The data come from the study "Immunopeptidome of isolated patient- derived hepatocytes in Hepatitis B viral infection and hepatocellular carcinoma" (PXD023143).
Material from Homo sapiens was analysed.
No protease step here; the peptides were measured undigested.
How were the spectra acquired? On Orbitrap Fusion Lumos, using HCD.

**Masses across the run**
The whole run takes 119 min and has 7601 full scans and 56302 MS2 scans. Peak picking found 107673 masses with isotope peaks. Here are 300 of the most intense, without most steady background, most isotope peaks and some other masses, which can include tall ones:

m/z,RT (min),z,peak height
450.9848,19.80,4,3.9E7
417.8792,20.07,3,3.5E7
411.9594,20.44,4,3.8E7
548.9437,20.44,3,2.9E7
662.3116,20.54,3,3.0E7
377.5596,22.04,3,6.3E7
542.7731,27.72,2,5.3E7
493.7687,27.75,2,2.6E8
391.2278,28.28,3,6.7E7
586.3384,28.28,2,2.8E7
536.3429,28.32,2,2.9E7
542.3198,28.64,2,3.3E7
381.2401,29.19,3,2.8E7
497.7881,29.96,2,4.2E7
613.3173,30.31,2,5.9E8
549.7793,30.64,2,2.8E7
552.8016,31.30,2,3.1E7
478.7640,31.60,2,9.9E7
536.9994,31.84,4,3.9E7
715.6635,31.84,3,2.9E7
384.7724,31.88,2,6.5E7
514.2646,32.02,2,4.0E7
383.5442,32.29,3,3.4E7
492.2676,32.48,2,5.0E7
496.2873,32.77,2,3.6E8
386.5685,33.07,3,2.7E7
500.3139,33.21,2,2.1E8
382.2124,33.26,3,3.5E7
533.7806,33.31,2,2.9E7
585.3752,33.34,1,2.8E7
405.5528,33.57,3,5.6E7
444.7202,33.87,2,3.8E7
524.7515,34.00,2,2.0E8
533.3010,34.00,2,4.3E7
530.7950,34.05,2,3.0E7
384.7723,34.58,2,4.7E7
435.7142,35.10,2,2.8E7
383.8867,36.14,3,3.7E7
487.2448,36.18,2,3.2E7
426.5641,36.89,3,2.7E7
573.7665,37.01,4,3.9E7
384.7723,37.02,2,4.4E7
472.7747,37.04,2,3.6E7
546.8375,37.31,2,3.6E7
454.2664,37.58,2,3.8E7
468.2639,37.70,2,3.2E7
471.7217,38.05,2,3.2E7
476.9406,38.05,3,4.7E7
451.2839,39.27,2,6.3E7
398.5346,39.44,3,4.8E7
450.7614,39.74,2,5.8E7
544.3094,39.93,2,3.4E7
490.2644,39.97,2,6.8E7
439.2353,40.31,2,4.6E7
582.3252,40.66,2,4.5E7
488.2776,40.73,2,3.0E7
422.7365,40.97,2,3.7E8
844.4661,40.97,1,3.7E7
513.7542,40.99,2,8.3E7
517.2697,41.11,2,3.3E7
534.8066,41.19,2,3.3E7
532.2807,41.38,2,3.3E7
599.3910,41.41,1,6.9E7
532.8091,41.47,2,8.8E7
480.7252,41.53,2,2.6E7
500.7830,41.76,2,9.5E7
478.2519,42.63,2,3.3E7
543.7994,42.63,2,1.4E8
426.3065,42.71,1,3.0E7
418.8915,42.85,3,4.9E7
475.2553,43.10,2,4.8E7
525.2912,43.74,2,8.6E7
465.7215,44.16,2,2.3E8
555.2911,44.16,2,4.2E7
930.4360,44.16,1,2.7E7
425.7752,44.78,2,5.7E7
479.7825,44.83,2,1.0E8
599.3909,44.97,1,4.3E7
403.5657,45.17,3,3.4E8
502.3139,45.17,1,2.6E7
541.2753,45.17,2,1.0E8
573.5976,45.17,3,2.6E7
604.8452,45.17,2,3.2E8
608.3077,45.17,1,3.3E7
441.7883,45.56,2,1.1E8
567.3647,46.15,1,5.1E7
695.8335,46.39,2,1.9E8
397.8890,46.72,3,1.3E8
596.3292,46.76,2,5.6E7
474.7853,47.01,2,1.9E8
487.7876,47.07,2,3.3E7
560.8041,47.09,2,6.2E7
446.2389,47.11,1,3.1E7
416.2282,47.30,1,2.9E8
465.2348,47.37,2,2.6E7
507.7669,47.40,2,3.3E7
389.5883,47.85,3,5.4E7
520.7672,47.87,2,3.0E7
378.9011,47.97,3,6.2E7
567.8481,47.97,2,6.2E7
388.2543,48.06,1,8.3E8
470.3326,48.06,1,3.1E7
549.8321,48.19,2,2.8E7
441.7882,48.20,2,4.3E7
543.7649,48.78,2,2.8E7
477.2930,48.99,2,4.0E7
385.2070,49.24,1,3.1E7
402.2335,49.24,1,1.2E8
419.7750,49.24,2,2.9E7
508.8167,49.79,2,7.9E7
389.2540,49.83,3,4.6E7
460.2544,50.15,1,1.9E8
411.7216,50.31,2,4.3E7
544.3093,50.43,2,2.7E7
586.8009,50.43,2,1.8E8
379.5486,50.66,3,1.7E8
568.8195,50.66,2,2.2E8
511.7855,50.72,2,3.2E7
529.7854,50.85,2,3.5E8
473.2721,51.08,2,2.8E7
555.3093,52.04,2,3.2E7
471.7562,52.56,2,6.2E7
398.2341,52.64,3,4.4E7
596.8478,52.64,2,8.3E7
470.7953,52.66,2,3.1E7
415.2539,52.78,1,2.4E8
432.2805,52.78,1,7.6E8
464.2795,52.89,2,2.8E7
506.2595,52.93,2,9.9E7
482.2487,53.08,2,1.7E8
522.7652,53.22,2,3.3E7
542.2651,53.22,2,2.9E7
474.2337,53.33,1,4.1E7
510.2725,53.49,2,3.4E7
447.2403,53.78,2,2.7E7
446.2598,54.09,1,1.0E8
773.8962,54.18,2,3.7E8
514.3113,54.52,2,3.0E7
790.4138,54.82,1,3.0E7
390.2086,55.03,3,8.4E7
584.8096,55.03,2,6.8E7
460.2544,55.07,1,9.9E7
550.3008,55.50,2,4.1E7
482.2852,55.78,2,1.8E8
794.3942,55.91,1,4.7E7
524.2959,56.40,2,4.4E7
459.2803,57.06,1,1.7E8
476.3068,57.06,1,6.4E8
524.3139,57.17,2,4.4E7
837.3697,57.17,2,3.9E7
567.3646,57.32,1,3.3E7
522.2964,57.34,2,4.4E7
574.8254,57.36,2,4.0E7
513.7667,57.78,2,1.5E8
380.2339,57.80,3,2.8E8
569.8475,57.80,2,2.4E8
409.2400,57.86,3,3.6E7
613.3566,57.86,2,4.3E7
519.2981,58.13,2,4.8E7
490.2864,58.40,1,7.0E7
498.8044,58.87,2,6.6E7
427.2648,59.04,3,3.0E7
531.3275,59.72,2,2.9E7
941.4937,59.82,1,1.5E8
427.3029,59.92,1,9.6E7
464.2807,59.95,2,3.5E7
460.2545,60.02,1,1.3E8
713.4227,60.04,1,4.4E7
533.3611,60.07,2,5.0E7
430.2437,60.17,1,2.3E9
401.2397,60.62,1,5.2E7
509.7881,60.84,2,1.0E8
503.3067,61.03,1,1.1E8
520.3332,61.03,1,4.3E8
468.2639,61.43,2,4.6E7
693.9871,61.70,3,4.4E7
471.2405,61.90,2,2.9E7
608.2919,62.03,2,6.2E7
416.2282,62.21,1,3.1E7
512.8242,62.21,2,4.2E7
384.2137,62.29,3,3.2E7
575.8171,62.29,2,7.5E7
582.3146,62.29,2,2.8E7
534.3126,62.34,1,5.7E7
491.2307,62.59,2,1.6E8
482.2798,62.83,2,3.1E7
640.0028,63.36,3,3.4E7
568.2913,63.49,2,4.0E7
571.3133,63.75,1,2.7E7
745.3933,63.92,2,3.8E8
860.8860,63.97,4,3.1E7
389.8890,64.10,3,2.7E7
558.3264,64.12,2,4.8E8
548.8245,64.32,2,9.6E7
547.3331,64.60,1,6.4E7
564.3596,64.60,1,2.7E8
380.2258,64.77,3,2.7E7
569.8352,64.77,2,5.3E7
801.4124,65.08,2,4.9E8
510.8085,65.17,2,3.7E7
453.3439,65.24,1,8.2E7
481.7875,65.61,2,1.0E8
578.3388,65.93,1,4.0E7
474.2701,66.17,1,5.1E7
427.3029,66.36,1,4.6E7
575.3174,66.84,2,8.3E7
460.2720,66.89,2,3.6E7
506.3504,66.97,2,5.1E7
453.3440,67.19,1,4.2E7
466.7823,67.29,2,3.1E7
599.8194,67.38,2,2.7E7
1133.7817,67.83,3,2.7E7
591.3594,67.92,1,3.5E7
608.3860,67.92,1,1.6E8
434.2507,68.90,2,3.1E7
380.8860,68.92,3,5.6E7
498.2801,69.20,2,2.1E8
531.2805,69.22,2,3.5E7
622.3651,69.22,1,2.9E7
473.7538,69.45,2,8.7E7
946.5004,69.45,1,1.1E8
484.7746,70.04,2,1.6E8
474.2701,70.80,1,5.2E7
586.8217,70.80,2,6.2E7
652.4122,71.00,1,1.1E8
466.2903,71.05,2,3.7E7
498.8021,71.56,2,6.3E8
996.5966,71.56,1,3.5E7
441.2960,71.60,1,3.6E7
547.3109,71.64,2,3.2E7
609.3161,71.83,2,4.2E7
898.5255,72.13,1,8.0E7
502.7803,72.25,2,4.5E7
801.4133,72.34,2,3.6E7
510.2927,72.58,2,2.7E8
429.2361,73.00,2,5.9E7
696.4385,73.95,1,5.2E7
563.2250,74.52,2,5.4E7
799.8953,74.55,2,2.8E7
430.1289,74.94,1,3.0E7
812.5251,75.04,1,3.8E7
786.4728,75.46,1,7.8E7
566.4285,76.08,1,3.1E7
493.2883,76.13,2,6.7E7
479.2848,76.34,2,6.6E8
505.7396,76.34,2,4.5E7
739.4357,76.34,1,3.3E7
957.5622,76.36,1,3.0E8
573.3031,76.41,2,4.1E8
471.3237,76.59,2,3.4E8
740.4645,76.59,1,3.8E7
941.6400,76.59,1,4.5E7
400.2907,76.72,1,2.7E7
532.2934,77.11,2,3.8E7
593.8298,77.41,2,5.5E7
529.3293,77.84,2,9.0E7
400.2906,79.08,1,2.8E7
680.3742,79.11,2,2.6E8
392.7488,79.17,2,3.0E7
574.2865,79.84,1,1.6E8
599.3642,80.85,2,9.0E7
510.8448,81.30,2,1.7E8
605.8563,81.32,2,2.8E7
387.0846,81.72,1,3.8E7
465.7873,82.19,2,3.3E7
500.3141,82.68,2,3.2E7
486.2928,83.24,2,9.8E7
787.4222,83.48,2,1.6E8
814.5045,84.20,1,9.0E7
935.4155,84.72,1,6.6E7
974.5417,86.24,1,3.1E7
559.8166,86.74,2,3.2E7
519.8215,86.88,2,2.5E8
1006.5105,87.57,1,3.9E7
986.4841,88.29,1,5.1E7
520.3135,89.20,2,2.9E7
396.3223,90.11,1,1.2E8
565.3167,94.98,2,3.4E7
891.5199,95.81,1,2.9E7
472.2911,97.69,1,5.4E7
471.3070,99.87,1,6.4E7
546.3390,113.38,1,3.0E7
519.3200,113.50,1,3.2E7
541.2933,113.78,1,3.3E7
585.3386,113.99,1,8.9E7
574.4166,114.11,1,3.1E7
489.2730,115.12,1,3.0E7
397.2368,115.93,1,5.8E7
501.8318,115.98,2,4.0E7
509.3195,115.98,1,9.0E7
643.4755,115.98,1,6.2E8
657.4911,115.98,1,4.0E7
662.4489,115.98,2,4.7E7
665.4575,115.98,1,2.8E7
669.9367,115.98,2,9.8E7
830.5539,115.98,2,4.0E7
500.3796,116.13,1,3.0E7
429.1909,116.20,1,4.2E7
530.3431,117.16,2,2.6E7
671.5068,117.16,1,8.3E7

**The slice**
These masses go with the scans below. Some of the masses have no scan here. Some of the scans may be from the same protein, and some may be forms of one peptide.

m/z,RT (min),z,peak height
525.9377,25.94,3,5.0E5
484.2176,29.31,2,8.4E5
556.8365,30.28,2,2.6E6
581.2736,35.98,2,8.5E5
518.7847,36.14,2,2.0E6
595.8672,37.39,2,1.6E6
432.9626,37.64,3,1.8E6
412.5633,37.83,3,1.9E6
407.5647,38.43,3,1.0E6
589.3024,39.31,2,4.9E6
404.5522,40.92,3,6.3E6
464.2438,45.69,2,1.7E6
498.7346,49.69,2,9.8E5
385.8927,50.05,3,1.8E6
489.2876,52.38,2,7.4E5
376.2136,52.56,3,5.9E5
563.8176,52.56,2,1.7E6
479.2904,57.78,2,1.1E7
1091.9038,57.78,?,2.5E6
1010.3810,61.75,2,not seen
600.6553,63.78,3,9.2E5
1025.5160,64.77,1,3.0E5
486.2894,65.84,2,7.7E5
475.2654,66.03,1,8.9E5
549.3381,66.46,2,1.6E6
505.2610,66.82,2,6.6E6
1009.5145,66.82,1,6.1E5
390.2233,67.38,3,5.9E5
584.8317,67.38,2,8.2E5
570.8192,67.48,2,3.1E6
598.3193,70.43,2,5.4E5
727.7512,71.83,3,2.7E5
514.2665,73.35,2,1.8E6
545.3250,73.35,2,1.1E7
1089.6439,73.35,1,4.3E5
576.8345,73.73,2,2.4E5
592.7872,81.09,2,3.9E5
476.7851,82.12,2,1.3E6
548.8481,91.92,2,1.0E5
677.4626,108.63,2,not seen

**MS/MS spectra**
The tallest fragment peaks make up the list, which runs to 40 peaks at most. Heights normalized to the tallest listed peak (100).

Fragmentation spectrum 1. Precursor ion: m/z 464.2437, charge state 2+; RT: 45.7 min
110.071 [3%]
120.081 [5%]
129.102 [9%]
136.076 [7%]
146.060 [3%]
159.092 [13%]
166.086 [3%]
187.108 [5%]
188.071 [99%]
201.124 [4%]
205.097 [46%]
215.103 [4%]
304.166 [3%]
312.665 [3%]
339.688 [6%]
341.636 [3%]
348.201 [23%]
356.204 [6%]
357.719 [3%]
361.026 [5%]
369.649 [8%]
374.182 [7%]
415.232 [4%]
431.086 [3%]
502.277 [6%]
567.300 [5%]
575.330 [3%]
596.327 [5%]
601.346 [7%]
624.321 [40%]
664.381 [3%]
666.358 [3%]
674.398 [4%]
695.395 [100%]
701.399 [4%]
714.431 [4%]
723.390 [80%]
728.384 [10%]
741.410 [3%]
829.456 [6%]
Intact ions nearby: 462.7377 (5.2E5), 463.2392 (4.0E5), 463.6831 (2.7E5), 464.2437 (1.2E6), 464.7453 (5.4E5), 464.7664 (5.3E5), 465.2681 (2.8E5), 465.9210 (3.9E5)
Marked peaks:
205.097,y1 +W
304.166,y2 +V
728.384,y7
356.204,b3 +AQR
567.300,b6 +GPG
624.321,b7 +G
312.665,b7++
723.390,b8 +V
596.327,a7
695.395,a8
159.092,W immonium
Call: AQRGPGGVW
ID confidence: 0.99

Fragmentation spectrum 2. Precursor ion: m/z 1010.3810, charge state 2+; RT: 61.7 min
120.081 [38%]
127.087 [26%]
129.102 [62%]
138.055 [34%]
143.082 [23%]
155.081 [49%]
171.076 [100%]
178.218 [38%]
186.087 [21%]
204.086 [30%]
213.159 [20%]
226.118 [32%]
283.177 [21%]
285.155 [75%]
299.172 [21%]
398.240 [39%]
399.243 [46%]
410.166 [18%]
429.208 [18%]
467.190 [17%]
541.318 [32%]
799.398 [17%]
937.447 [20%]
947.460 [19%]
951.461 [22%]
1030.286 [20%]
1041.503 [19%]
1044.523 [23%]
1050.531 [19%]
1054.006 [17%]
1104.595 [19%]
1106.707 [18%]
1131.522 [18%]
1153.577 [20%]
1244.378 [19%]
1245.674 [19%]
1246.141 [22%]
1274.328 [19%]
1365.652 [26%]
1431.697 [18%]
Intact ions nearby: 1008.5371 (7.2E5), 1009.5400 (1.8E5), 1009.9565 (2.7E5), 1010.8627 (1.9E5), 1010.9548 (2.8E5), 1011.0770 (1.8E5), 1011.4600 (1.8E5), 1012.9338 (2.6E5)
Marked peaks: no assignments
Call: unknown

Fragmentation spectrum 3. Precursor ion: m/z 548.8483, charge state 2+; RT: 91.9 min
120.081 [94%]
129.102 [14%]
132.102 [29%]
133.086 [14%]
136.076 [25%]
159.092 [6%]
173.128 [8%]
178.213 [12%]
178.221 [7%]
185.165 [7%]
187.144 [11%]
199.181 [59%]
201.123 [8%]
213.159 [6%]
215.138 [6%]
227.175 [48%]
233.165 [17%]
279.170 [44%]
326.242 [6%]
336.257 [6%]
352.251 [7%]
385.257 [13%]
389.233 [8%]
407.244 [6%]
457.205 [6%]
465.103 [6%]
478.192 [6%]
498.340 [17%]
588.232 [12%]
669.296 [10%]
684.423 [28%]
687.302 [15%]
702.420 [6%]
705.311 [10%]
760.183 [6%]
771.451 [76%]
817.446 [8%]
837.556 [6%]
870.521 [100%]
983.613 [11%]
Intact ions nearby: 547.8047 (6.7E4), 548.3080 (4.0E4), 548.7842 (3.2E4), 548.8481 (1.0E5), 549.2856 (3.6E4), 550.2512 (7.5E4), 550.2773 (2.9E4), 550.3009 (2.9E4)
Marked peaks:
132.102,y1 +L
385.257,y3 +PR
498.340,y4 +L
684.423,y5 +W
771.451,y6 +S
870.521,y7 +V
983.613,y8 +L
227.175,b2 +IL
326.242,b3 +V
199.181,a2
185.165,internal LV-CO
213.159,internal LV
159.092,W immonium
Call: ILVSWLPRL
ID confidence: 0.99

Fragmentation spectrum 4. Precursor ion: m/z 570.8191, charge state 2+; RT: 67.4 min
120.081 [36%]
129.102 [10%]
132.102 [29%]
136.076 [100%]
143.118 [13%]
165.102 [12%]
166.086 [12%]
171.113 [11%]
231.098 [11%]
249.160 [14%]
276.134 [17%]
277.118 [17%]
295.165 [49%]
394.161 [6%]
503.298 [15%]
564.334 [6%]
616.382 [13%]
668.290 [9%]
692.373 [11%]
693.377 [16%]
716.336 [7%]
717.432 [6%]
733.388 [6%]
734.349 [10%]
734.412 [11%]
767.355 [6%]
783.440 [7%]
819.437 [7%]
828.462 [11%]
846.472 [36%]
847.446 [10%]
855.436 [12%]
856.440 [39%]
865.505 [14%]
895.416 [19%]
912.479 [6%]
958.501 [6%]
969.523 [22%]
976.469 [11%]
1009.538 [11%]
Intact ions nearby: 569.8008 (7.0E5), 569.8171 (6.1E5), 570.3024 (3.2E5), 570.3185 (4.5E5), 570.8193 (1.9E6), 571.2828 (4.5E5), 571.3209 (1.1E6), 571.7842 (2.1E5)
Marked peaks:
132.102,y1 +L
295.165,y2 +Y
865.505,y7
276.134,b2 +FQ
503.298,b4 +KV
616.382,b5 +I
717.432,b6 +T
846.472,b7 +E
1009.538,b8 +Y
828.462,b7-H2O
231.098,internal TE
394.161,internal TEY
120.081,F immonium
136.076,Y immonium
Call: FQKVITEYL
ID confidence: 0.99

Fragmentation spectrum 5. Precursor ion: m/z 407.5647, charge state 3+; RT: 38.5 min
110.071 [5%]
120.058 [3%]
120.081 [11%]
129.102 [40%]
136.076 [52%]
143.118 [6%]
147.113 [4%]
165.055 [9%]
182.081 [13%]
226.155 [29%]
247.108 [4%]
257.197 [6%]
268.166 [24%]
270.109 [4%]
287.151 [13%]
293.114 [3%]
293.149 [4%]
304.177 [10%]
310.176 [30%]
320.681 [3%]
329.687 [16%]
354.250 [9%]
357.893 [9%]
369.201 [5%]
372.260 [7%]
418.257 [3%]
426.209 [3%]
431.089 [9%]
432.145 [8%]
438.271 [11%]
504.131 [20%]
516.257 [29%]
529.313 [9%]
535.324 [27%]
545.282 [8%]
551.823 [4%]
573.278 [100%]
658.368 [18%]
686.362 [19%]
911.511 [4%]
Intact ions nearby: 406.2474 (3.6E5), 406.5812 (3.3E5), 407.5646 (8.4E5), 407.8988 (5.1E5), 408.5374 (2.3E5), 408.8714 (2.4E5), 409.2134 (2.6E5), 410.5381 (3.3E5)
Marked peaks:
182.081,y1 +Y
310.176,y2 +K
438.271,y3 +K
535.324,y4 +P
268.166,y4++
304.177,b2 +FR
516.257,b4 +PD
573.278,b5 +G
686.362,b6 +L
911.511,b8 +PK
293.149,y2-NH3
287.151,b2-NH3
545.282,a5
658.368,a6
226.155,internal PK
257.197,internal KK
270.109,internal PDG
354.250,internal PKK
426.209,internal RPDG
120.081,F immonium
136.076,Y immonium
Call: FRPDGLPKKY
ID confidence: 0.99

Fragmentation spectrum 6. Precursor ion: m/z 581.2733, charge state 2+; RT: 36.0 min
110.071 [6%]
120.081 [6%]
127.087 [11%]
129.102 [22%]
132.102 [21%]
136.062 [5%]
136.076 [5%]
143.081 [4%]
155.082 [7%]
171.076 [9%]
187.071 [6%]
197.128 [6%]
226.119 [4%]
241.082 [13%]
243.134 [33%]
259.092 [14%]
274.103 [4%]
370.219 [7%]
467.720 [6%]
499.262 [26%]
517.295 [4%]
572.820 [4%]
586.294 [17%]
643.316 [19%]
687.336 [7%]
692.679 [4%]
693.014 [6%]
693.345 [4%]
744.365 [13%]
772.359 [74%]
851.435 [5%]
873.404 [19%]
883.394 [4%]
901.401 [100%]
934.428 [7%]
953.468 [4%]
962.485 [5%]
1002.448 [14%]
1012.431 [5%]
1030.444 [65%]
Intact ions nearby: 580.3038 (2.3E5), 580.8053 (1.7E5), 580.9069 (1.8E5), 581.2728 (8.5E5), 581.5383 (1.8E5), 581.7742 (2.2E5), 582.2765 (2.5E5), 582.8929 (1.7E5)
Marked peaks:
132.102,y1 +L
370.219,b3 +RNV
499.262,b4 +E
586.294,b5 +S
643.316,b6 +G
772.359,b7 +E
901.401,b8 +E
1030.444,b9 +E
243.134,y2-H2O
883.394,b8-H2O
1012.431,b9-H2O
744.365,a7
873.404,a8
1002.448,a9
187.071,internal GE
241.082,internal EE-H2O
259.092,internal EE
274.103,internal ESG
Call: RNVESGEEEL
ID confidence: 0.99

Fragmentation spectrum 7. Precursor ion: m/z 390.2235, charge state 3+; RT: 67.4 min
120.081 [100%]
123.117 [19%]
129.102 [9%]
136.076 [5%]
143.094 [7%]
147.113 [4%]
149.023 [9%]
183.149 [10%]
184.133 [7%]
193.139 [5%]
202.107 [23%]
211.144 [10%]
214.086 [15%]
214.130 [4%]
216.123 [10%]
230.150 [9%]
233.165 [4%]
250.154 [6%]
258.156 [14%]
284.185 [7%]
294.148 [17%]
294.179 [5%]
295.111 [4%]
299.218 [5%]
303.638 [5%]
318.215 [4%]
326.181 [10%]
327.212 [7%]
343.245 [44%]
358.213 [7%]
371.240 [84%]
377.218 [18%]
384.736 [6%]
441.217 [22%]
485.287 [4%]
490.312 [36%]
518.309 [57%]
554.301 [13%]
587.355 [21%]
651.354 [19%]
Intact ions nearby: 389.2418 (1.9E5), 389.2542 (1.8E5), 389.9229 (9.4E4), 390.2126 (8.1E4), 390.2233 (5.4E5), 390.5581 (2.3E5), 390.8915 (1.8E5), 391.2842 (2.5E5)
Marked peaks:
147.113,y1 +K
294.148,y2 +M(+15.99)
441.217,y3 +F
554.301,y4 +L
651.354,y5 +P
326.181,y5++
258.156,b2 +RT
371.240,b3 +I
518.309,b4 +F
129.102,y1-H2O
230.150,y2-CH4SO
377.218,y3-CH4SO
587.355,y5-CH4SO
294.179,y5-CH4SO++
343.245,a3
490.312,a4
183.149,internal PL-CO
211.144,internal PL
295.111,internal FM(+15.99)
358.213,internal IFP
120.081,F immonium
Call: RTIFPLFM(+15.99)K
ID confidence: 0.99

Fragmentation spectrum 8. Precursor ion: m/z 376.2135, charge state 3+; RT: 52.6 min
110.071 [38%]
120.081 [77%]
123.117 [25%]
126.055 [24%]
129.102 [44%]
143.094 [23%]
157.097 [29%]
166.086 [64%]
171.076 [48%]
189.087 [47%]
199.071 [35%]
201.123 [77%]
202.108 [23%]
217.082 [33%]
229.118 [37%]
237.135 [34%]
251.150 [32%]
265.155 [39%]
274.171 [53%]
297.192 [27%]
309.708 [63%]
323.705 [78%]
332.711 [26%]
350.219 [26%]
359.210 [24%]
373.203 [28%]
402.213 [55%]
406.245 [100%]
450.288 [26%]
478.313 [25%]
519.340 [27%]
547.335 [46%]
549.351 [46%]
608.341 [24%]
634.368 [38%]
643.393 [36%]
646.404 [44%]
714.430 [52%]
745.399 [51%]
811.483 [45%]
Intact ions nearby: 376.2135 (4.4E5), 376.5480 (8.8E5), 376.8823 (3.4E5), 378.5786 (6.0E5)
Marked peaks:
166.086,y1 +F
265.155,y2 +V
402.213,y3 +H
643.393,y5 +KI
714.430,y6 +A
811.483,y7 +P
406.245,y7++
229.118,b2 +VE
201.123,a2
297.192,internal PAK
350.219,internal IHV
478.313,internal KIHV
547.335,internal PAKIH
646.404,internal PAKIHV
110.071,H immonium
120.081,F immonium
Call: VESPAKIHVF
ID confidence: 0.99

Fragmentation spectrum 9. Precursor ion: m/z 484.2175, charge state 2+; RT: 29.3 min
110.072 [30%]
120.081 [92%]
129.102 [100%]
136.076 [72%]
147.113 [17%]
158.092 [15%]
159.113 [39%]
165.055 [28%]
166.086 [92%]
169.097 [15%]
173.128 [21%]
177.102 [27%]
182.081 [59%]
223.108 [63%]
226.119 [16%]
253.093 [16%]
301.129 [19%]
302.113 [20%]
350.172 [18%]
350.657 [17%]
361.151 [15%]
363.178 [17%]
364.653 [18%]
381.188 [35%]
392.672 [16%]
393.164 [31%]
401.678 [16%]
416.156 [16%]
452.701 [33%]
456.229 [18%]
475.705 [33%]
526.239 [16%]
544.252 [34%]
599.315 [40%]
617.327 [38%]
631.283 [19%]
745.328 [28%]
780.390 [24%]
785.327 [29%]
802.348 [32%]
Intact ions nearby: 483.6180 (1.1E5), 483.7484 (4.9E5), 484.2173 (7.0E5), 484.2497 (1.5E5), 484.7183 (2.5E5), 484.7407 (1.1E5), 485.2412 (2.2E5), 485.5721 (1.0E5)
Marked peaks:
166.086,y1 +F
223.108,y2 +G
381.188,b3 +KDH
544.252,b4 +Y
631.283,b5 +S
745.328,b6 +N
802.348,b7 +G
401.678,b7++
226.119,b2-H2O
363.178,b3-H2O
526.239,b4-H2O
364.653,b6-NH3++
785.327,b7-NH3
392.672,b7-H2O++
393.164,b7-NH3++
475.705,parent-NH3++
253.093,internal DH
301.129,internal HY
416.156,internal DHY
110.072,H immonium
120.081,F immonium
136.076,Y immonium
Call: KDHYSNGF
ID confidence: 0.99

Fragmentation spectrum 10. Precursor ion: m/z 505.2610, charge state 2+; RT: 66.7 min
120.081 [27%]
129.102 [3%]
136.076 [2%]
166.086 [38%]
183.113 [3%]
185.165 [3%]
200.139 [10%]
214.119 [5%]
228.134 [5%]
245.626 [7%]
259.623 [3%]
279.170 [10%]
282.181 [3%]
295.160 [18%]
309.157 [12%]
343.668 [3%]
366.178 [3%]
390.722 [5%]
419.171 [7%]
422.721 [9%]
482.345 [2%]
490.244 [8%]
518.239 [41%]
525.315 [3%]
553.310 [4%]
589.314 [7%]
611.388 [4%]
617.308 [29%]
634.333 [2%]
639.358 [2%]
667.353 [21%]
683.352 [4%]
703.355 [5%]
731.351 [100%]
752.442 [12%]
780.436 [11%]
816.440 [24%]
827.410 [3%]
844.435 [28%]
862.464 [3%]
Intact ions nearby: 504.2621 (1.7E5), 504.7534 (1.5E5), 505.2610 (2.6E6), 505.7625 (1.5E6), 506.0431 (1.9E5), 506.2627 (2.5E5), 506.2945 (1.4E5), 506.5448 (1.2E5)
Marked peaks:
166.086,y1 +F
279.170,y2 +L
419.171,b3 +RDM(+15.99)
518.239,b4 +V
259.623,b4++
617.308,b5 +V
309.157,b5++
731.351,b6 +N
366.178,b6++
844.435,b7 +L
422.721,b7++
553.310,b5-CH4SO
667.353,b6-CH4SO
780.436,b7-CH4SO
827.410,b7-NH3
490.244,a4
589.314,a5
703.355,a6
816.440,a7
200.139,internal NL-CO
214.119,internal VN
228.134,internal NL
120.081,F immonium
Call: RDM(+15.99)VVNLF
ID confidence: 0.99

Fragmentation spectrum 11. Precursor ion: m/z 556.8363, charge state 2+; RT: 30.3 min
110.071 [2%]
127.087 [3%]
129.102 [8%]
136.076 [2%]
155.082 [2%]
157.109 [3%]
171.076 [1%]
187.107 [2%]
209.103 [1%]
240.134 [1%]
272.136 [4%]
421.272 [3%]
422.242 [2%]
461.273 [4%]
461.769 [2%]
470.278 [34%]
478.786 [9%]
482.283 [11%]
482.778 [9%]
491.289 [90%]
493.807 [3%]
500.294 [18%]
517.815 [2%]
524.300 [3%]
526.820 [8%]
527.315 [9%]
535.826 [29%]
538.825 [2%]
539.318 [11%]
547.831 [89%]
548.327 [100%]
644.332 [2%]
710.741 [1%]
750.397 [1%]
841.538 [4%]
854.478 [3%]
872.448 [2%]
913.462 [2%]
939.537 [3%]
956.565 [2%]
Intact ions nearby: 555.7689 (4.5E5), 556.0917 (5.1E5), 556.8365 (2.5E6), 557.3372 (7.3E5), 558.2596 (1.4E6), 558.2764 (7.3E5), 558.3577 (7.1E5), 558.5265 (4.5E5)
Marked peaks:
841.538,y7
421.272,y7++
956.565,y8 +D
478.786,y8++
272.136,b2 +RD
491.289,b8++
939.537,y8-NH3
470.278,y8-NH3++
482.283,b8-H2O++
482.778,b8-NH3++
547.831,parent-H2O++
548.327,parent-NH3++
Call: RDLVRQGRL
ID confidence: 0.60
Other candidates: anything else 0.40

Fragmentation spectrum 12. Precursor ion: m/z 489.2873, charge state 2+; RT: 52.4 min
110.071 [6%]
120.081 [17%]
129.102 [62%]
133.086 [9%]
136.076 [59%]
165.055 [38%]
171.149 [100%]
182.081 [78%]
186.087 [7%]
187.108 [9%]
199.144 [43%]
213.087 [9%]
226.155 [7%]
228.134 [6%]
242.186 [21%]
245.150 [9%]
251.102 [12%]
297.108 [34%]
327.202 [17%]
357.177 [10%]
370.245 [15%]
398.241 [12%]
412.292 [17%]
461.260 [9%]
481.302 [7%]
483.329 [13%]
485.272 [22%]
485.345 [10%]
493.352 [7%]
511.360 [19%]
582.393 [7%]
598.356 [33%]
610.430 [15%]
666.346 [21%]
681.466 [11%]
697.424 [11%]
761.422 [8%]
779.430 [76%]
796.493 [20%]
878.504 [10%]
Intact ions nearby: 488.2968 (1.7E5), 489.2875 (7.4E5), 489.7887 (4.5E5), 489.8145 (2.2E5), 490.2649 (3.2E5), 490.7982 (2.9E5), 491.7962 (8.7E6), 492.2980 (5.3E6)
Marked peaks:
182.081,y1 +Y
297.108,y2 +D
666.346,y6
779.430,y7 +I
878.504,y8 +V
199.144,b2 +VV
511.360,b5 +IKA
610.430,b6 +V
681.466,b7 +A
796.493,b8 +D
761.422,y7-H2O
493.352,b5-H2O
171.149,a2
242.186,internal IK
357.177,internal AVAD
370.245,internal KAVA
412.292,internal VIKA
136.076,Y immonium
Call: VVIKAVADY
ID confidence: 0.99

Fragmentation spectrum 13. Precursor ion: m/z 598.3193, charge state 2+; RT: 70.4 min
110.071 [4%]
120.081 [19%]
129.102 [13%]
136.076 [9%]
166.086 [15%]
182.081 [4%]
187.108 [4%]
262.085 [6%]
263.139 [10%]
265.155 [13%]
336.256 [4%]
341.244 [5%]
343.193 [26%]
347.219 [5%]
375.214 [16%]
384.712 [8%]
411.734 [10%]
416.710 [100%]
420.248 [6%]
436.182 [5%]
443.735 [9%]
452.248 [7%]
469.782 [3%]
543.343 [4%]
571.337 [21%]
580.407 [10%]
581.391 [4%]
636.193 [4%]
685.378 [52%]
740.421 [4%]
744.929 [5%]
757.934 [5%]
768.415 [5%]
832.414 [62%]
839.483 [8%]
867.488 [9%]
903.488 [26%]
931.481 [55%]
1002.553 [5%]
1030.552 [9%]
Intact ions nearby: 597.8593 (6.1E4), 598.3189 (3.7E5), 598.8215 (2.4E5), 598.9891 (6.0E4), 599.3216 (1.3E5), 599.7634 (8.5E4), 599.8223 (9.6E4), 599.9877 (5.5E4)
Marked peaks:
166.086,y1 +F
265.155,y2 +V
375.214,b3 +RAF
571.337,b5 +PV
685.378,b6 +N
343.193,b6++
832.414,b7 +M(+15.99)
416.710,b7++
931.481,b8 +V
1030.552,b9 +V
768.415,b7-CH4SO
867.488,b8-CH4SO
347.219,a3
543.343,a5
903.488,a8
1002.553,a9
262.085,internal NM(+15.99)
120.081,F immonium
Call: RAFPVNM(+15.99)VVF
ID confidence: 0.99

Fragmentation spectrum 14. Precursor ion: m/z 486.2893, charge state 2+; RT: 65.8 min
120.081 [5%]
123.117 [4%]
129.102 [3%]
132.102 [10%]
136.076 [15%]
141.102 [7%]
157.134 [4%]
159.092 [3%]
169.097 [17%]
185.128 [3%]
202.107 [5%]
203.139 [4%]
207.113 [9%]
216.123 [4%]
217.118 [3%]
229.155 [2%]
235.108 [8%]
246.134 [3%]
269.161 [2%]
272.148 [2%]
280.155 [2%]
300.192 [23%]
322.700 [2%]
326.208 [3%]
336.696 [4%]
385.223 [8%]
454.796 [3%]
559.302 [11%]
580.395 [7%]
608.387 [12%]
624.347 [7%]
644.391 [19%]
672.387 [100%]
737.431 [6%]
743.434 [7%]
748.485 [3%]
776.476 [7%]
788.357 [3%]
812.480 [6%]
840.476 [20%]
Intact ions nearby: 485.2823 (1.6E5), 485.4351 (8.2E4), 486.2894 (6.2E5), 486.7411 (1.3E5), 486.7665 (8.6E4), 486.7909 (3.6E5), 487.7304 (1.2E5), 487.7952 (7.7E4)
Marked peaks:
132.102,y1 +L
203.139,y2 +A
300.192,y3 +P
559.302,b5
280.155,b5++
672.387,b6 +L
336.696,b6++
385.223,b7++ +P
840.476,b8 +A
185.128,y2-H2O
644.391,a6
812.480,a8
141.102,internal PA-CO
169.097,internal PA
Call: MGTRLLPAL
ID confidence: 0.50
Other candidates: M(+15.99)LRAALPAL 0.35; anything else 0.15

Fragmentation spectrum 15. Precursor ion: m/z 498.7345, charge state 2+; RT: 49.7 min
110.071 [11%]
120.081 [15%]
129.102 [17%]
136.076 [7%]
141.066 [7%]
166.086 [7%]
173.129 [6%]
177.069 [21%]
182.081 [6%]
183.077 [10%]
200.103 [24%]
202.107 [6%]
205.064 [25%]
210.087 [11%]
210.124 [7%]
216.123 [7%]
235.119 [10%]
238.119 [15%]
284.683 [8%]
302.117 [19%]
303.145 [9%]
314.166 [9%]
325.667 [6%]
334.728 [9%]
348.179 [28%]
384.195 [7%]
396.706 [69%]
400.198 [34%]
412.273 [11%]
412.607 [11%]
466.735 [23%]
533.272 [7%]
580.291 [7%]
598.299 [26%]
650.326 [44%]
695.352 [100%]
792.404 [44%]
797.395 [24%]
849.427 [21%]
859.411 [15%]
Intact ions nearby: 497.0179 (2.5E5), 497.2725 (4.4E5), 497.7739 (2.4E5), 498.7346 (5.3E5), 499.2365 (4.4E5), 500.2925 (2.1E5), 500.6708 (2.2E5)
Marked peaks:
166.086,y1 +F
303.145,y2 +H
400.198,y3 +P
598.299,y5 +PT
695.352,y6 +P
348.179,y6++
792.404,y7 +P
396.706,y7++
849.427,y8 +G
205.064,b2 +M(+15.99)G
302.117,b3 +P
580.291,y5-H2O
141.066,b2-CH4SO
238.119,b3-CH4SO
533.272,b6-CH4SO
177.069,a2
466.735,parent-CH4SO++
235.119,internal PH
110.071,H immonium
120.081,F immonium
Call: M(+15.99)GPPPTPHF
ID confidence: 0.99

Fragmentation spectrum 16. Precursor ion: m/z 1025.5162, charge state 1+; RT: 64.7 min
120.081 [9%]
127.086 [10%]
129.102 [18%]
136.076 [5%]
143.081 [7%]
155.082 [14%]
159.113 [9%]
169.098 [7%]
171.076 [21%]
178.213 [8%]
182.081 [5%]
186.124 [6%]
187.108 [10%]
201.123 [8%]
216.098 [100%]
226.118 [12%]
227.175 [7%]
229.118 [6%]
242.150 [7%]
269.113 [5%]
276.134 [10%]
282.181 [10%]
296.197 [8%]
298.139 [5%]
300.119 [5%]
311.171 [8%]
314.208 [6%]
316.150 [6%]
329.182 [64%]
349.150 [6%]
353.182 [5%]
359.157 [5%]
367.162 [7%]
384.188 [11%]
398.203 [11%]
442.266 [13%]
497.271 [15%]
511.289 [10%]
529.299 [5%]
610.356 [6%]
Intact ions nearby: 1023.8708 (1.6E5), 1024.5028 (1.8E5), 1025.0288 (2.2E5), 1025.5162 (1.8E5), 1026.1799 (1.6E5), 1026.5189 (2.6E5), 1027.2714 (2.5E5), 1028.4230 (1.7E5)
Marked peaks:
182.081,y1 +Y
269.113,y2 +S
216.098,b2 +SQ
329.182,b3 +I
442.266,b4 +L
529.299,b5 +S
511.289,b5-H2O
610.356,b6-H2O
159.113,internal SV-CO
169.098,internal SV-H2O
187.108,internal SV
201.123,internal LS
227.175,internal IL
229.118,internal VE
242.150,internal QI
296.197,internal ILS-H2O
298.139,internal SVE-H2O
314.208,internal ILS
316.150,internal SVE
136.076,Y immonium
Call: SQILSVESY
ID confidence: 0.95

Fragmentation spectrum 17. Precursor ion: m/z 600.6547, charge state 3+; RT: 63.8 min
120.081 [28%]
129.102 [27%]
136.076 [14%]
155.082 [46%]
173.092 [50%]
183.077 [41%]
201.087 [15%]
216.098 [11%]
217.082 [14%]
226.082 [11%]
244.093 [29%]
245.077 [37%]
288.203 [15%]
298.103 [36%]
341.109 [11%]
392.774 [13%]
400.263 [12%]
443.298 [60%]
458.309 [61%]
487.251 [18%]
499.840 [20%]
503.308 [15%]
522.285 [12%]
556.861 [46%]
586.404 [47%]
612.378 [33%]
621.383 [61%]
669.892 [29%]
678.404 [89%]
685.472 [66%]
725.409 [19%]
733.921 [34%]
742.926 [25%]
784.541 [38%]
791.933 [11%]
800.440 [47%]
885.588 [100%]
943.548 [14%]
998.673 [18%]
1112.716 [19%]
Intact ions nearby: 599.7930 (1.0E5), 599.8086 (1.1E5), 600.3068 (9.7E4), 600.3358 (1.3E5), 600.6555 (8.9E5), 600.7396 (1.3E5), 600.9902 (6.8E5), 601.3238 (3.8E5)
Marked peaks:
288.203,y2 +RL
458.309,y4 +GI
586.404,y5 +K
685.472,y6 +V
784.541,y7 +V
392.774,y7++
885.588,y8 +T
443.298,y8++
998.673,y9 +I
499.840,y9++
1112.716,y10 +N
556.861,y10++
621.383,y11++ +E
678.404,y12++ +N
742.926,y13++ +E
800.440,y14++ +D
201.087,b2 +EA
612.378,y11-H2O++
669.892,y12-NH3++
733.921,y13-H2O++
791.933,y14-NH3++
183.077,b2-H2O
298.103,b3-H2O
173.092,a2
216.098,internal EN-CO
217.082,internal DE-CO
226.082,internal EN-H2O
244.093,internal EN
245.077,internal DE
Call: EADENENITVVKGIRL
ID confidence: 0.99

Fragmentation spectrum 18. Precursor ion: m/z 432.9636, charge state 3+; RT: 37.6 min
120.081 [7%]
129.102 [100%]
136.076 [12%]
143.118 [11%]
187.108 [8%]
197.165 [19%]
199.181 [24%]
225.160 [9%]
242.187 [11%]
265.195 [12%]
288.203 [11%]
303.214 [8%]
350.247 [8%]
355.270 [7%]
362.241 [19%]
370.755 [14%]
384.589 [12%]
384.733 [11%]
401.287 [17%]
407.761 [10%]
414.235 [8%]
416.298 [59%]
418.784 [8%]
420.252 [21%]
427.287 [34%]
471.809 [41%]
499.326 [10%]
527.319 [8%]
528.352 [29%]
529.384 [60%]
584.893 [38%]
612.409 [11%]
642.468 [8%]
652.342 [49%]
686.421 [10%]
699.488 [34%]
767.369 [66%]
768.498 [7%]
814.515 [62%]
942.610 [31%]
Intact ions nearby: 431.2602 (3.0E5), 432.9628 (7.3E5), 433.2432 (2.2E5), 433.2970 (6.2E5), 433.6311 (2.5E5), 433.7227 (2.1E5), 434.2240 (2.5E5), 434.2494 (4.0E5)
Marked peaks:
303.214,y2 +RK
416.298,y3 +I
529.384,y4 +I
265.195,y4++
642.468,y5 +L
699.488,y6 +G
350.247,y6++
814.515,y7 +D
407.761,y7++
942.610,y8 +K
471.809,y8++
528.352,y9++ +I
584.893,y10++ +L
242.187,b2 +KL
355.270,b3 +I
768.498,b7
129.102,y1-H2O
225.160,b2-NH3
427.287,parent-NH3+++
414.235,internal IKDG
Call: KLIKDGLIIRK
ID confidence: 0.99

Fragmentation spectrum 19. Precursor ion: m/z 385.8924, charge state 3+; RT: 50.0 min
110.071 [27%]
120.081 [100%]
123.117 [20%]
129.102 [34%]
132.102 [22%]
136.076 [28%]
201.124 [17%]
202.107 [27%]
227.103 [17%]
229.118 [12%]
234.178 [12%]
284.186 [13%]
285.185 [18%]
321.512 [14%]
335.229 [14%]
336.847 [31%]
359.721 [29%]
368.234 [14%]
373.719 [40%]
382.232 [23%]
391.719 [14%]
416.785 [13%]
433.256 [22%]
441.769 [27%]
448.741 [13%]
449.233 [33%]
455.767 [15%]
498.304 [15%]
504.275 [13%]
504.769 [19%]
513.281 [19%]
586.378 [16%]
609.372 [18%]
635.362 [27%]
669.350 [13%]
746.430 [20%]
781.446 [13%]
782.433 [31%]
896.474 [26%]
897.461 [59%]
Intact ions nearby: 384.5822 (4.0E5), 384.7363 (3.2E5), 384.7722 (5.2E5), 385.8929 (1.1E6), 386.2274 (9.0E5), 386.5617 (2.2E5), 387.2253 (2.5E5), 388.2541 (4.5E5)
Marked peaks: no assignments
Call: unassigned

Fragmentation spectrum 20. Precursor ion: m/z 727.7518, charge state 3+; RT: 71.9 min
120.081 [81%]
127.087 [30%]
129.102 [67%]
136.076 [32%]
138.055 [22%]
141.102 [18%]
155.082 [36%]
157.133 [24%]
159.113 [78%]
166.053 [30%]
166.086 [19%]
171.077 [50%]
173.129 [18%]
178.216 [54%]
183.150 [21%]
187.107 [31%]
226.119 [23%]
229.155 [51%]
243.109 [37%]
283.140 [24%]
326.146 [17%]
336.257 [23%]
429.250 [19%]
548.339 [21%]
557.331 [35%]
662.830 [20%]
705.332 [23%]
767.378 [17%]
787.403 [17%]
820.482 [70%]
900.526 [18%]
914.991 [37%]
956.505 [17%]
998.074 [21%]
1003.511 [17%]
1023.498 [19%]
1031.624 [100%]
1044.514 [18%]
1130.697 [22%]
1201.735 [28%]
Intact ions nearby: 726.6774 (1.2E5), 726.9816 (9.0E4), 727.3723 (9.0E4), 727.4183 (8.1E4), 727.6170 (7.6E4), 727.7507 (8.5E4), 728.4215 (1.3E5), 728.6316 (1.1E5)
Marked peaks: no assignments
Call: no confident match

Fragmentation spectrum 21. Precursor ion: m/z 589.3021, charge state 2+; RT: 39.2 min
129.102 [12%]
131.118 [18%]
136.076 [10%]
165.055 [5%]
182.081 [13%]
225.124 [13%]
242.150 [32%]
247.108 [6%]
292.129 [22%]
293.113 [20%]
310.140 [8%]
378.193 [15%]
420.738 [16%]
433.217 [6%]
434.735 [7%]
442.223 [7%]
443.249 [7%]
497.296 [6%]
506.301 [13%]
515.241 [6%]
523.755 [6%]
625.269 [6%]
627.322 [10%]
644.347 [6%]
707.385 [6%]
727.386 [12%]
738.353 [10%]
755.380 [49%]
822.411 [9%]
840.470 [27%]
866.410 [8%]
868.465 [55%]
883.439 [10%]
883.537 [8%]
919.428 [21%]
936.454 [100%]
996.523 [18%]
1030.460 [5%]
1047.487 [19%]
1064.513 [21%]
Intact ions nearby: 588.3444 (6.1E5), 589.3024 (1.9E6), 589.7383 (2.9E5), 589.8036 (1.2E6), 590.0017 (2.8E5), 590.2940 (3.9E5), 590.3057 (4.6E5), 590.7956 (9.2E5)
Marked peaks:
182.081,y1 +Y
310.140,y2 +Q
707.385,y5 +RQL
822.411,y6 +D
936.454,y7 +N
1064.513,y8 +Q
242.150,b2 +IQ
627.322,b5 +NDR
755.380,b6 +Q
378.193,b6++
868.465,b7 +L
434.735,b7++
996.523,b8 +Q
292.129,y2-H2O
293.113,y2-NH3
919.428,y7-NH3
1047.487,y8-NH3
523.755,y8-H2O++
225.124,b2-NH3
738.353,b6-NH3
727.386,a6
840.470,a7
136.076,Y immonium
Call: IQNDRQLQY
ID confidence: 0.99

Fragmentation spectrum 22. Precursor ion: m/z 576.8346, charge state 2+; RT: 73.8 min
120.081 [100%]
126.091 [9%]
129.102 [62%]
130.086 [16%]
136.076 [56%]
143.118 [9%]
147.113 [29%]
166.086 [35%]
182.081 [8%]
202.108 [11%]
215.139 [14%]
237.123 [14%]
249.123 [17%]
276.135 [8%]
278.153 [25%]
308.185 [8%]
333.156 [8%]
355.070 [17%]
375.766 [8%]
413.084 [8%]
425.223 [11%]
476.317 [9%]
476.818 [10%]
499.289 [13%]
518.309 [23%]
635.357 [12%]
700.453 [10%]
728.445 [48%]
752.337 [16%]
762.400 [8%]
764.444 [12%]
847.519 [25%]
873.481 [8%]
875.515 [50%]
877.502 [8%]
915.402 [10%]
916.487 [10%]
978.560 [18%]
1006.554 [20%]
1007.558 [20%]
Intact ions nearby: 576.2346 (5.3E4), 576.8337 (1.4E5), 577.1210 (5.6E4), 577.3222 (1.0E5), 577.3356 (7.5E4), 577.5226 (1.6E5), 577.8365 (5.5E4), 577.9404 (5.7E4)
Against scan 7, this peptide measures about 15.99 Da lighter. Shared peaks include scan 7's b4 and y1. Moved by the same mass: that scan's y2 to 278.153, y3 to 425.223, y5 to 635.357.
Marked peaks:
147.113,y1 +K
278.153,y2 +M
425.223,y3 +F
635.357,y5 +PL
518.309,b4
308.185,b5++ +P
728.445,b6 +L
875.515,b7 +F
1006.554,b8 +M
129.102,y1-H2O
130.086,y1-NH3
700.453,a6
847.519,a7
978.560,a8
215.139,internal TI
120.081,F immonium
1007.558,b8 isotope
Call: RTIFPLFMK
ID confidence: 0.99

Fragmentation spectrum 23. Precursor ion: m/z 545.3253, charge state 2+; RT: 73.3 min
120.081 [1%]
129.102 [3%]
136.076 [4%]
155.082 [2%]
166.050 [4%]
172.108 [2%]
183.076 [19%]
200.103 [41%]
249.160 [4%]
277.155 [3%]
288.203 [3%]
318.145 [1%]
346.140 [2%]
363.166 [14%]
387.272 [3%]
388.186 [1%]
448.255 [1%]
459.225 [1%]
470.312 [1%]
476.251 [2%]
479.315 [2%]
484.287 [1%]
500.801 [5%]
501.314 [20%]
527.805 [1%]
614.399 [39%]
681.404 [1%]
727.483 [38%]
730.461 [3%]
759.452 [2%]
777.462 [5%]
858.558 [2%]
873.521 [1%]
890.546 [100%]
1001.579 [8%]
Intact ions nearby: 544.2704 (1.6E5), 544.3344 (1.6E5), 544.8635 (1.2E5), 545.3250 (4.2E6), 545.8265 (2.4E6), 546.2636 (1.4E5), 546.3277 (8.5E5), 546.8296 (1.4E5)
Marked peaks:
288.203,y2 +RL
387.272,y3 +V
501.314,y4 +N
614.399,y5 +I
727.483,y6 +L
890.546,y7 +Y
200.103,b2 +AQ
363.166,b3 +Y
476.251,b4 +L
484.287,y4-NH3
873.521,y7-NH3
1001.579,y8-NH3
183.076,b2-NH3
346.140,b3-NH3
459.225,b4-NH3
172.108,a2
448.255,a4
249.160,internal YL-CO
277.155,internal YL
136.076,Y immonium
Call: AQYLINVRL
ID confidence: 0.99

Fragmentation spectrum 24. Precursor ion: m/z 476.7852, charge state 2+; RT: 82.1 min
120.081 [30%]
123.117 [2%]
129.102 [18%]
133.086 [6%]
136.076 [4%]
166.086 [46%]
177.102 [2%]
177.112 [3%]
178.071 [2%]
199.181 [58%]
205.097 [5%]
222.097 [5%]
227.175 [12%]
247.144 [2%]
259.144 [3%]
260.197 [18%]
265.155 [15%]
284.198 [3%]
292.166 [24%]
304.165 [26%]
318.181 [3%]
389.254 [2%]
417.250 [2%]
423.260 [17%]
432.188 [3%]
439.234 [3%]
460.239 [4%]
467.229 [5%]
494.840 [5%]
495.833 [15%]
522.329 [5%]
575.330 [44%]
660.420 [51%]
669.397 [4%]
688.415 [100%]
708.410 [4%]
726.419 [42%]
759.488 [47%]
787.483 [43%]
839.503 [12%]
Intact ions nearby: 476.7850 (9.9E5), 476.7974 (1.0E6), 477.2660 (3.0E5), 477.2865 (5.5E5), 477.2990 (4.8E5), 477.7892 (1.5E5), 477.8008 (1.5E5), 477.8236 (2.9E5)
Marked peaks:
166.086,y1 +F
265.155,y2 +V
575.330,b5
688.415,b6 +I
787.483,b7 +V
247.144,y2-H2O
417.250,y4-H2O
660.420,a6
759.488,a7
120.081,F immonium
Call: RLFTGIVF
ID confidence: 0.70
Other candidates: anything else 0.30
Likely also present: LLGFVYKL, charge 2, m/z 476.80; its peaks: b2 227.175, y2 260.197, b3 284.198, y3 423.260, y4 522.329, y5 669.397, y6 726.419, y7 839.503

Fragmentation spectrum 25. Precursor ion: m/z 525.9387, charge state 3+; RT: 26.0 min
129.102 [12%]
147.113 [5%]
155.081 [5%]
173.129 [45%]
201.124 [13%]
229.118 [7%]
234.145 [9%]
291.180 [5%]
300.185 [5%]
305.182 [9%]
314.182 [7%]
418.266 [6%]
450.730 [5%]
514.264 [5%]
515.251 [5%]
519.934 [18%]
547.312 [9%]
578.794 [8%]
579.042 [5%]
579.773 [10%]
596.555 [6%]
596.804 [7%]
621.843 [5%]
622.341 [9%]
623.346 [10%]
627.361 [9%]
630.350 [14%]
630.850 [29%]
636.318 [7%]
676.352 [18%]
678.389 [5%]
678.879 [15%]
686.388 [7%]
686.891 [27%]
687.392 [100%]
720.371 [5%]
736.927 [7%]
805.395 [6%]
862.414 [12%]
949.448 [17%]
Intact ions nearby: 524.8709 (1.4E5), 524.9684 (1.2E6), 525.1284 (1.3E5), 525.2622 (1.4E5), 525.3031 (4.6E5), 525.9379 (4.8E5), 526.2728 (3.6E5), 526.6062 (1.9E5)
Marked peaks:
147.113,y1 +K
234.145,y2 +S
305.182,y3 +A
418.266,y4 +L
547.312,y5 +E
676.352,y6 +E
805.395,y7 +E
862.414,y8 +G
949.448,y9 +S
627.361,b5
314.182,b5++
450.730,b8++ +SGE
515.251,b9++ +E
579.773,b10++ +E
636.318,b11++ +L
129.102,y1-H2O
201.124,y4-NH3++
519.934,parent-H2O+++
Call: KRNVESGEEELASK
ID confidence: 0.99

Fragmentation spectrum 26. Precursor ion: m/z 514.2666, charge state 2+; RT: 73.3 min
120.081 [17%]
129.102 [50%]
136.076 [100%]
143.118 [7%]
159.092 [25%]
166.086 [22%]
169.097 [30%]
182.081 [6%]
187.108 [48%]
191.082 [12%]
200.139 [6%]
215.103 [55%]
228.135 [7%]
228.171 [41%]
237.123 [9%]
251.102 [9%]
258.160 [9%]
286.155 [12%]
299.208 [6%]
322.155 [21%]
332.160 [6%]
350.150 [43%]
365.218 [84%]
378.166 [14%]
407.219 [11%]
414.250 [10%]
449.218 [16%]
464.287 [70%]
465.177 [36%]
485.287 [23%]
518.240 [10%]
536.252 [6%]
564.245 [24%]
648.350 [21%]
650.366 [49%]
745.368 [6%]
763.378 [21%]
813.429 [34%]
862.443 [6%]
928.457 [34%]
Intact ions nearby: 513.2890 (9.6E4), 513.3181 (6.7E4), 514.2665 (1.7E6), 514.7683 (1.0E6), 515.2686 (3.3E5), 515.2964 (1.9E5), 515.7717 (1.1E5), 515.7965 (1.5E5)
Marked peaks:
166.086,y1 +F
237.123,y2 +A
365.218,y3 +K
464.287,y4 +V
650.366,y5 +W
813.429,y6 +Y
407.219,y6++
928.457,y7 +D
215.103,b2 +VD
378.166,b3 +Y
564.245,b4 +W
862.443,b7 +VKA
187.108,a2
536.252,a4
200.139,internal KA
228.171,internal VK
258.160,internal WV-CO
286.155,internal WV
299.208,internal VKA
322.155,internal YW-CO
350.150,internal YW
414.250,internal WVK
449.218,internal YWV
465.177,internal DYW
485.287,internal WVKA
120.081,F immonium
136.076,Y immonium
159.092,W immonium
Call: VDYWVKAF
ID confidence: 0.99

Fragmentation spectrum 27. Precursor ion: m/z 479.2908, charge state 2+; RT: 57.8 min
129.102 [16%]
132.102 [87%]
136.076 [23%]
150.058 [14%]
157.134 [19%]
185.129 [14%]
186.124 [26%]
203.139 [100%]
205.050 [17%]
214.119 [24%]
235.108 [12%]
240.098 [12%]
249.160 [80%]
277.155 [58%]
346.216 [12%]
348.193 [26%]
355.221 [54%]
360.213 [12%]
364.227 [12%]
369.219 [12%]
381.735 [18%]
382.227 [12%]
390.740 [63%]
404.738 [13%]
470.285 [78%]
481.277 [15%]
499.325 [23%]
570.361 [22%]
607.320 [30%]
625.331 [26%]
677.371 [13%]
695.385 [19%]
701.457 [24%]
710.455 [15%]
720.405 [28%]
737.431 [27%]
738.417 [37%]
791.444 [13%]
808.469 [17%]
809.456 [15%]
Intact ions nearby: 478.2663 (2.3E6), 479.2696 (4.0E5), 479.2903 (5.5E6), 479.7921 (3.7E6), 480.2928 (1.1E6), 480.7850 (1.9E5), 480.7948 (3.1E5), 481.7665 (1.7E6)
Marked peaks:
132.102,y1 +L
203.139,y2 +A
701.457,y7
185.129,y2-H2O
240.098,b2-NH3
481.277,b4-NH3
625.331,b6-NH3
737.431,b7-H2O
738.417,b7-NH3
369.219,b7-H2O++
808.469,b8-H2O
809.456,b8-NH3
404.738,b8-H2O++
470.285,parent-H2O++
Call: QQKLGSLAL
ID confidence: 0.90

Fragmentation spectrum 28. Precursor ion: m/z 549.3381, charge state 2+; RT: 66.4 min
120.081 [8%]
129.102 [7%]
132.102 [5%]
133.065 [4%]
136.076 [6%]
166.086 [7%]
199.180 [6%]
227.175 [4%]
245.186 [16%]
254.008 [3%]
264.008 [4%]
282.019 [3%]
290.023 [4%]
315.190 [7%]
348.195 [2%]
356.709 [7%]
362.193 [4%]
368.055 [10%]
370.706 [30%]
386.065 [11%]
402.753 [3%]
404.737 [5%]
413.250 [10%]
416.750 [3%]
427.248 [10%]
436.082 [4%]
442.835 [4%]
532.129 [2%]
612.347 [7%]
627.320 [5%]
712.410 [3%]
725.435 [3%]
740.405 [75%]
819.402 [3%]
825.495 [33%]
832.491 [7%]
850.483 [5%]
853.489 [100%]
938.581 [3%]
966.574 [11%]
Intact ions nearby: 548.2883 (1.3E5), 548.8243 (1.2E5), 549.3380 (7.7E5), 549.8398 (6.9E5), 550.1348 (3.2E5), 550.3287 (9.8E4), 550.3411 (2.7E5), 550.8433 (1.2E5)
Marked peaks:
132.102,y1 +L
245.186,y2 +I
612.347,b5
740.405,b6 +Q
370.706,b6++
853.489,b7 +I
427.248,b7++
966.574,b8 +I
227.175,y2-H2O
362.193,b6-NH3++
712.410,a6
825.495,a7
938.581,a8
Call: LQRDVQIIL
ID confidence: 0.99

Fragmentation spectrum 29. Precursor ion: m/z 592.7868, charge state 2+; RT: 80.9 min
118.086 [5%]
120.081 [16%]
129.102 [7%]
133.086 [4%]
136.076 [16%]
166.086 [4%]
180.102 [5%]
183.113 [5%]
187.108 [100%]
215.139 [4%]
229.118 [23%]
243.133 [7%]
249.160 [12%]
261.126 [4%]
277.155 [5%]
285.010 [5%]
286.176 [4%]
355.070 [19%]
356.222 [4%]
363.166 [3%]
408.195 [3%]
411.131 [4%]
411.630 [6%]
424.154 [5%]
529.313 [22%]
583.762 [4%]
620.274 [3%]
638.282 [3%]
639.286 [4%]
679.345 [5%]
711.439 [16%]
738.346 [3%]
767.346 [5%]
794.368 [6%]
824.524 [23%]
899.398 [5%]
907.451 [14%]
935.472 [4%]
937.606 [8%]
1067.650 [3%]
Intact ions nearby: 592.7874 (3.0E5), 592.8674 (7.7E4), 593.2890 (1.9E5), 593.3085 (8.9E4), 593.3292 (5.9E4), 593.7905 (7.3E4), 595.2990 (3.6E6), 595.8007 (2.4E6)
Marked peaks:
187.108,y2 +PA
286.176,y3 +V
261.126,b2 +IM(+15.99)
408.195,b3 +F
638.282,b5 +ET
899.398,b7 +FN
620.274,b5-H2O
767.346,b6-H2O
363.166,internal TFN
424.154,internal M(+15.99)FE
120.081,F immonium
Call: IM(+15.99)FETFNVPA
ID confidence: 0.99

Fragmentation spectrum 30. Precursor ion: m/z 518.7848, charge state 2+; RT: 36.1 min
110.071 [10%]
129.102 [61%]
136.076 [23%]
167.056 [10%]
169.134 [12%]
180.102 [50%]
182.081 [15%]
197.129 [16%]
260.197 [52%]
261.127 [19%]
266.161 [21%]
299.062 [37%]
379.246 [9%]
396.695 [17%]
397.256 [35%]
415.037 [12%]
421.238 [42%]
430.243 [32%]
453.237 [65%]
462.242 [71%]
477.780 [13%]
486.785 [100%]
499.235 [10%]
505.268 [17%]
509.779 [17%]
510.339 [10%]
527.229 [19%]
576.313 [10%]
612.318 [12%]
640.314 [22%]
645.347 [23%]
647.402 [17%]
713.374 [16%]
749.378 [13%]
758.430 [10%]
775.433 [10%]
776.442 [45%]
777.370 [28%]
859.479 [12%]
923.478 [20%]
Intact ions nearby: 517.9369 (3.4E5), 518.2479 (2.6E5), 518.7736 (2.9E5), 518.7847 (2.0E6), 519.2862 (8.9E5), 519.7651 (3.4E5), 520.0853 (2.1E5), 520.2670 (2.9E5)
Marked peaks:
260.197,y2 +KL
397.256,y3 +H
510.339,y4 +I
647.402,y5 +H
776.442,y6 +E
923.478,y7 +M(+15.99)
462.242,y7++
261.127,b2 +LM(+15.99)
527.229,b4 +EH
640.314,b5 +I
777.370,b6 +H
453.237,b7++ +K
379.246,y3-H2O
758.430,y6-H2O
859.479,y7-CH4SO
430.243,y7-CH4SO++
197.129,b2-CH4SO
576.313,b5-CH4SO
713.374,b6-CH4SO
499.235,a4
612.318,a5
749.378,a6
486.785,parent-CH4SO++
509.779,parent-H2O++
266.161,internal HK
110.071,H immonium
Call: LM(+15.99)EHIHKL
ID confidence: 0.99

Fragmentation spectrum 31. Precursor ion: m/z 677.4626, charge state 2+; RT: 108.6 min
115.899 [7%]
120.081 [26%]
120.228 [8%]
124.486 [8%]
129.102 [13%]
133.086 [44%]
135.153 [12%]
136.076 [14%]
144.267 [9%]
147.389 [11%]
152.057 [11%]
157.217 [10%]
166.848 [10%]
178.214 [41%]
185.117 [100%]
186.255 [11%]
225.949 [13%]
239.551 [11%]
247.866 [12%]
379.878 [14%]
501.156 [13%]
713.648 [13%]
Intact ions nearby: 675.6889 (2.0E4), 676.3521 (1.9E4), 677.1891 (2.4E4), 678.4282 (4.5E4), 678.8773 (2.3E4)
Marked peaks: no assignments
Call: unidentified

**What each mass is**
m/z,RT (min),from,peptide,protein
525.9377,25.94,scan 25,KRNVESGEEELASK,PGAM5
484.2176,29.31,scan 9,KDHYSNGF,CAPZA1
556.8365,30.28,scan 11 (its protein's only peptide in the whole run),RDLVRQGRL (uncertain),"MAN2B1, if the peptide is right (rests on one peptide)"
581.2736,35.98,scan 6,RNVESGEEEL,PGAM5
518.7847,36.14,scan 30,LM(+15.99)EHIHKL,RPL19
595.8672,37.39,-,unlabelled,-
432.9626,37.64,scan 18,KLIKDGLIIRK,RPL19
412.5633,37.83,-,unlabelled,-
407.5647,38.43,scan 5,FRPDGLPKKY,SAA4
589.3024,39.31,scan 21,IQNDRQLQY,TFIP11
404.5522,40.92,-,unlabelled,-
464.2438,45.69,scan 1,AQRGPGGVW,SAA4
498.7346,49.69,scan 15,M(+15.99)GPPPTPHF,SMARCC1
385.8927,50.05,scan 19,unlabelled,-
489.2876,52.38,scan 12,VVIKAVADY,FAM120A
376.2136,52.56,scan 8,VESPAKIHVF,SND1
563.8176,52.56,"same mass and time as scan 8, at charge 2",VESPAKIHVF,SND1
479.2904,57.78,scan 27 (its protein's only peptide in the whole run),QQKLGSLAL,CDC37L1 (rests on one peptide)
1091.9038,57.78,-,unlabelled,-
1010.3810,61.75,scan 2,unlabelled,-
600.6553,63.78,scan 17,EADENENITVVKGIRL,CHCHD3
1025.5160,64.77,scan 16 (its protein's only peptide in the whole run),SQILSVESY,PIK3R4 (rests on one peptide)
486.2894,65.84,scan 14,MGTRLLPAL (only a guess),-
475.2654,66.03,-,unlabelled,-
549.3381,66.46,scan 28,LQRDVQIIL,SND1
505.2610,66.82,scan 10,RDM(+15.99)VVNLF,TFIP11
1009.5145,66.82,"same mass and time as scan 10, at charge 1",RDM(+15.99)VVNLF,TFIP11
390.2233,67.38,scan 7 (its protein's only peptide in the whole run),RTIFPLFM(+15.99)K,CTNNBL1 (rests on one peptide)
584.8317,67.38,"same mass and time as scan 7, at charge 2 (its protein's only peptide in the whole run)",RTIFPLFM(+15.99)K,CTNNBL1 (rests on one peptide)
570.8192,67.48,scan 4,FQKVITEYL,SND1
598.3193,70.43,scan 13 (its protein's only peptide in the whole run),RAFPVNM(+15.99)VVF,SLC25A47 (rests on one peptide)
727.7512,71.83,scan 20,unlabelled,-
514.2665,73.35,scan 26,VDYWVKAF,TXNIP
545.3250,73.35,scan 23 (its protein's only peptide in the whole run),AQYLINVRL,PCBP2 (rests on one peptide)
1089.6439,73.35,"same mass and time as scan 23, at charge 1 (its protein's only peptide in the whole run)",AQYLINVRL,PCBP2 (rests on one peptide)
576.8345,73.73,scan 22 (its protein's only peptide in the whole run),RTIFPLFMK,CTNNBL1 (rests on one peptide)
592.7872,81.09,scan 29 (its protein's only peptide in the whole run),IM(+15.99)FETFNVPA,ACTC1 (or a close relative) (rests on one peptide)
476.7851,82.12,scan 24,RLFTGIVF (uncertain),"SAA4, if the peptide is right"
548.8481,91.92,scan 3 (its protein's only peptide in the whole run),ILVSWLPRL,NET1 (rests on one peptide)
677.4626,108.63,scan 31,unlabelled,-

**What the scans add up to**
- Scans 1 and 5: 2 peptides of Serum amyloid A-4 protein (SAA4, P35542). These scans cover residues 63-71 and 121-130 of its 130 residues. Scan 24 may belong here too.
- Scans 4, 8 and 28: 3 peptides of Staphylococcal nuclease domain-containing protein 1 (SND1, Q7KZF4). These scans cover residues 257-265, 753-762 and 871-879 of its 910 residues.
- Scans 6 and 25: 2 peptides of Serine/threonine-protein phosphatase PGAM5, mitochondrial (PGAM5, Q96HS1). These scans cover residues 75-88 of its 289 residues.
- Scans 10 and 21: 2 peptides of Tuftelin-interacting protein 11 (TFIP11, Q9UBB9). These scans cover residues 336-344 and 346-353 of its 837 residues.
- Scans 18 and 30: 2 peptides of Large ribosomal subunit protein eL19 (RPL19, P84098). These scans cover residues 43-53 and 138-145 of its 196 residues.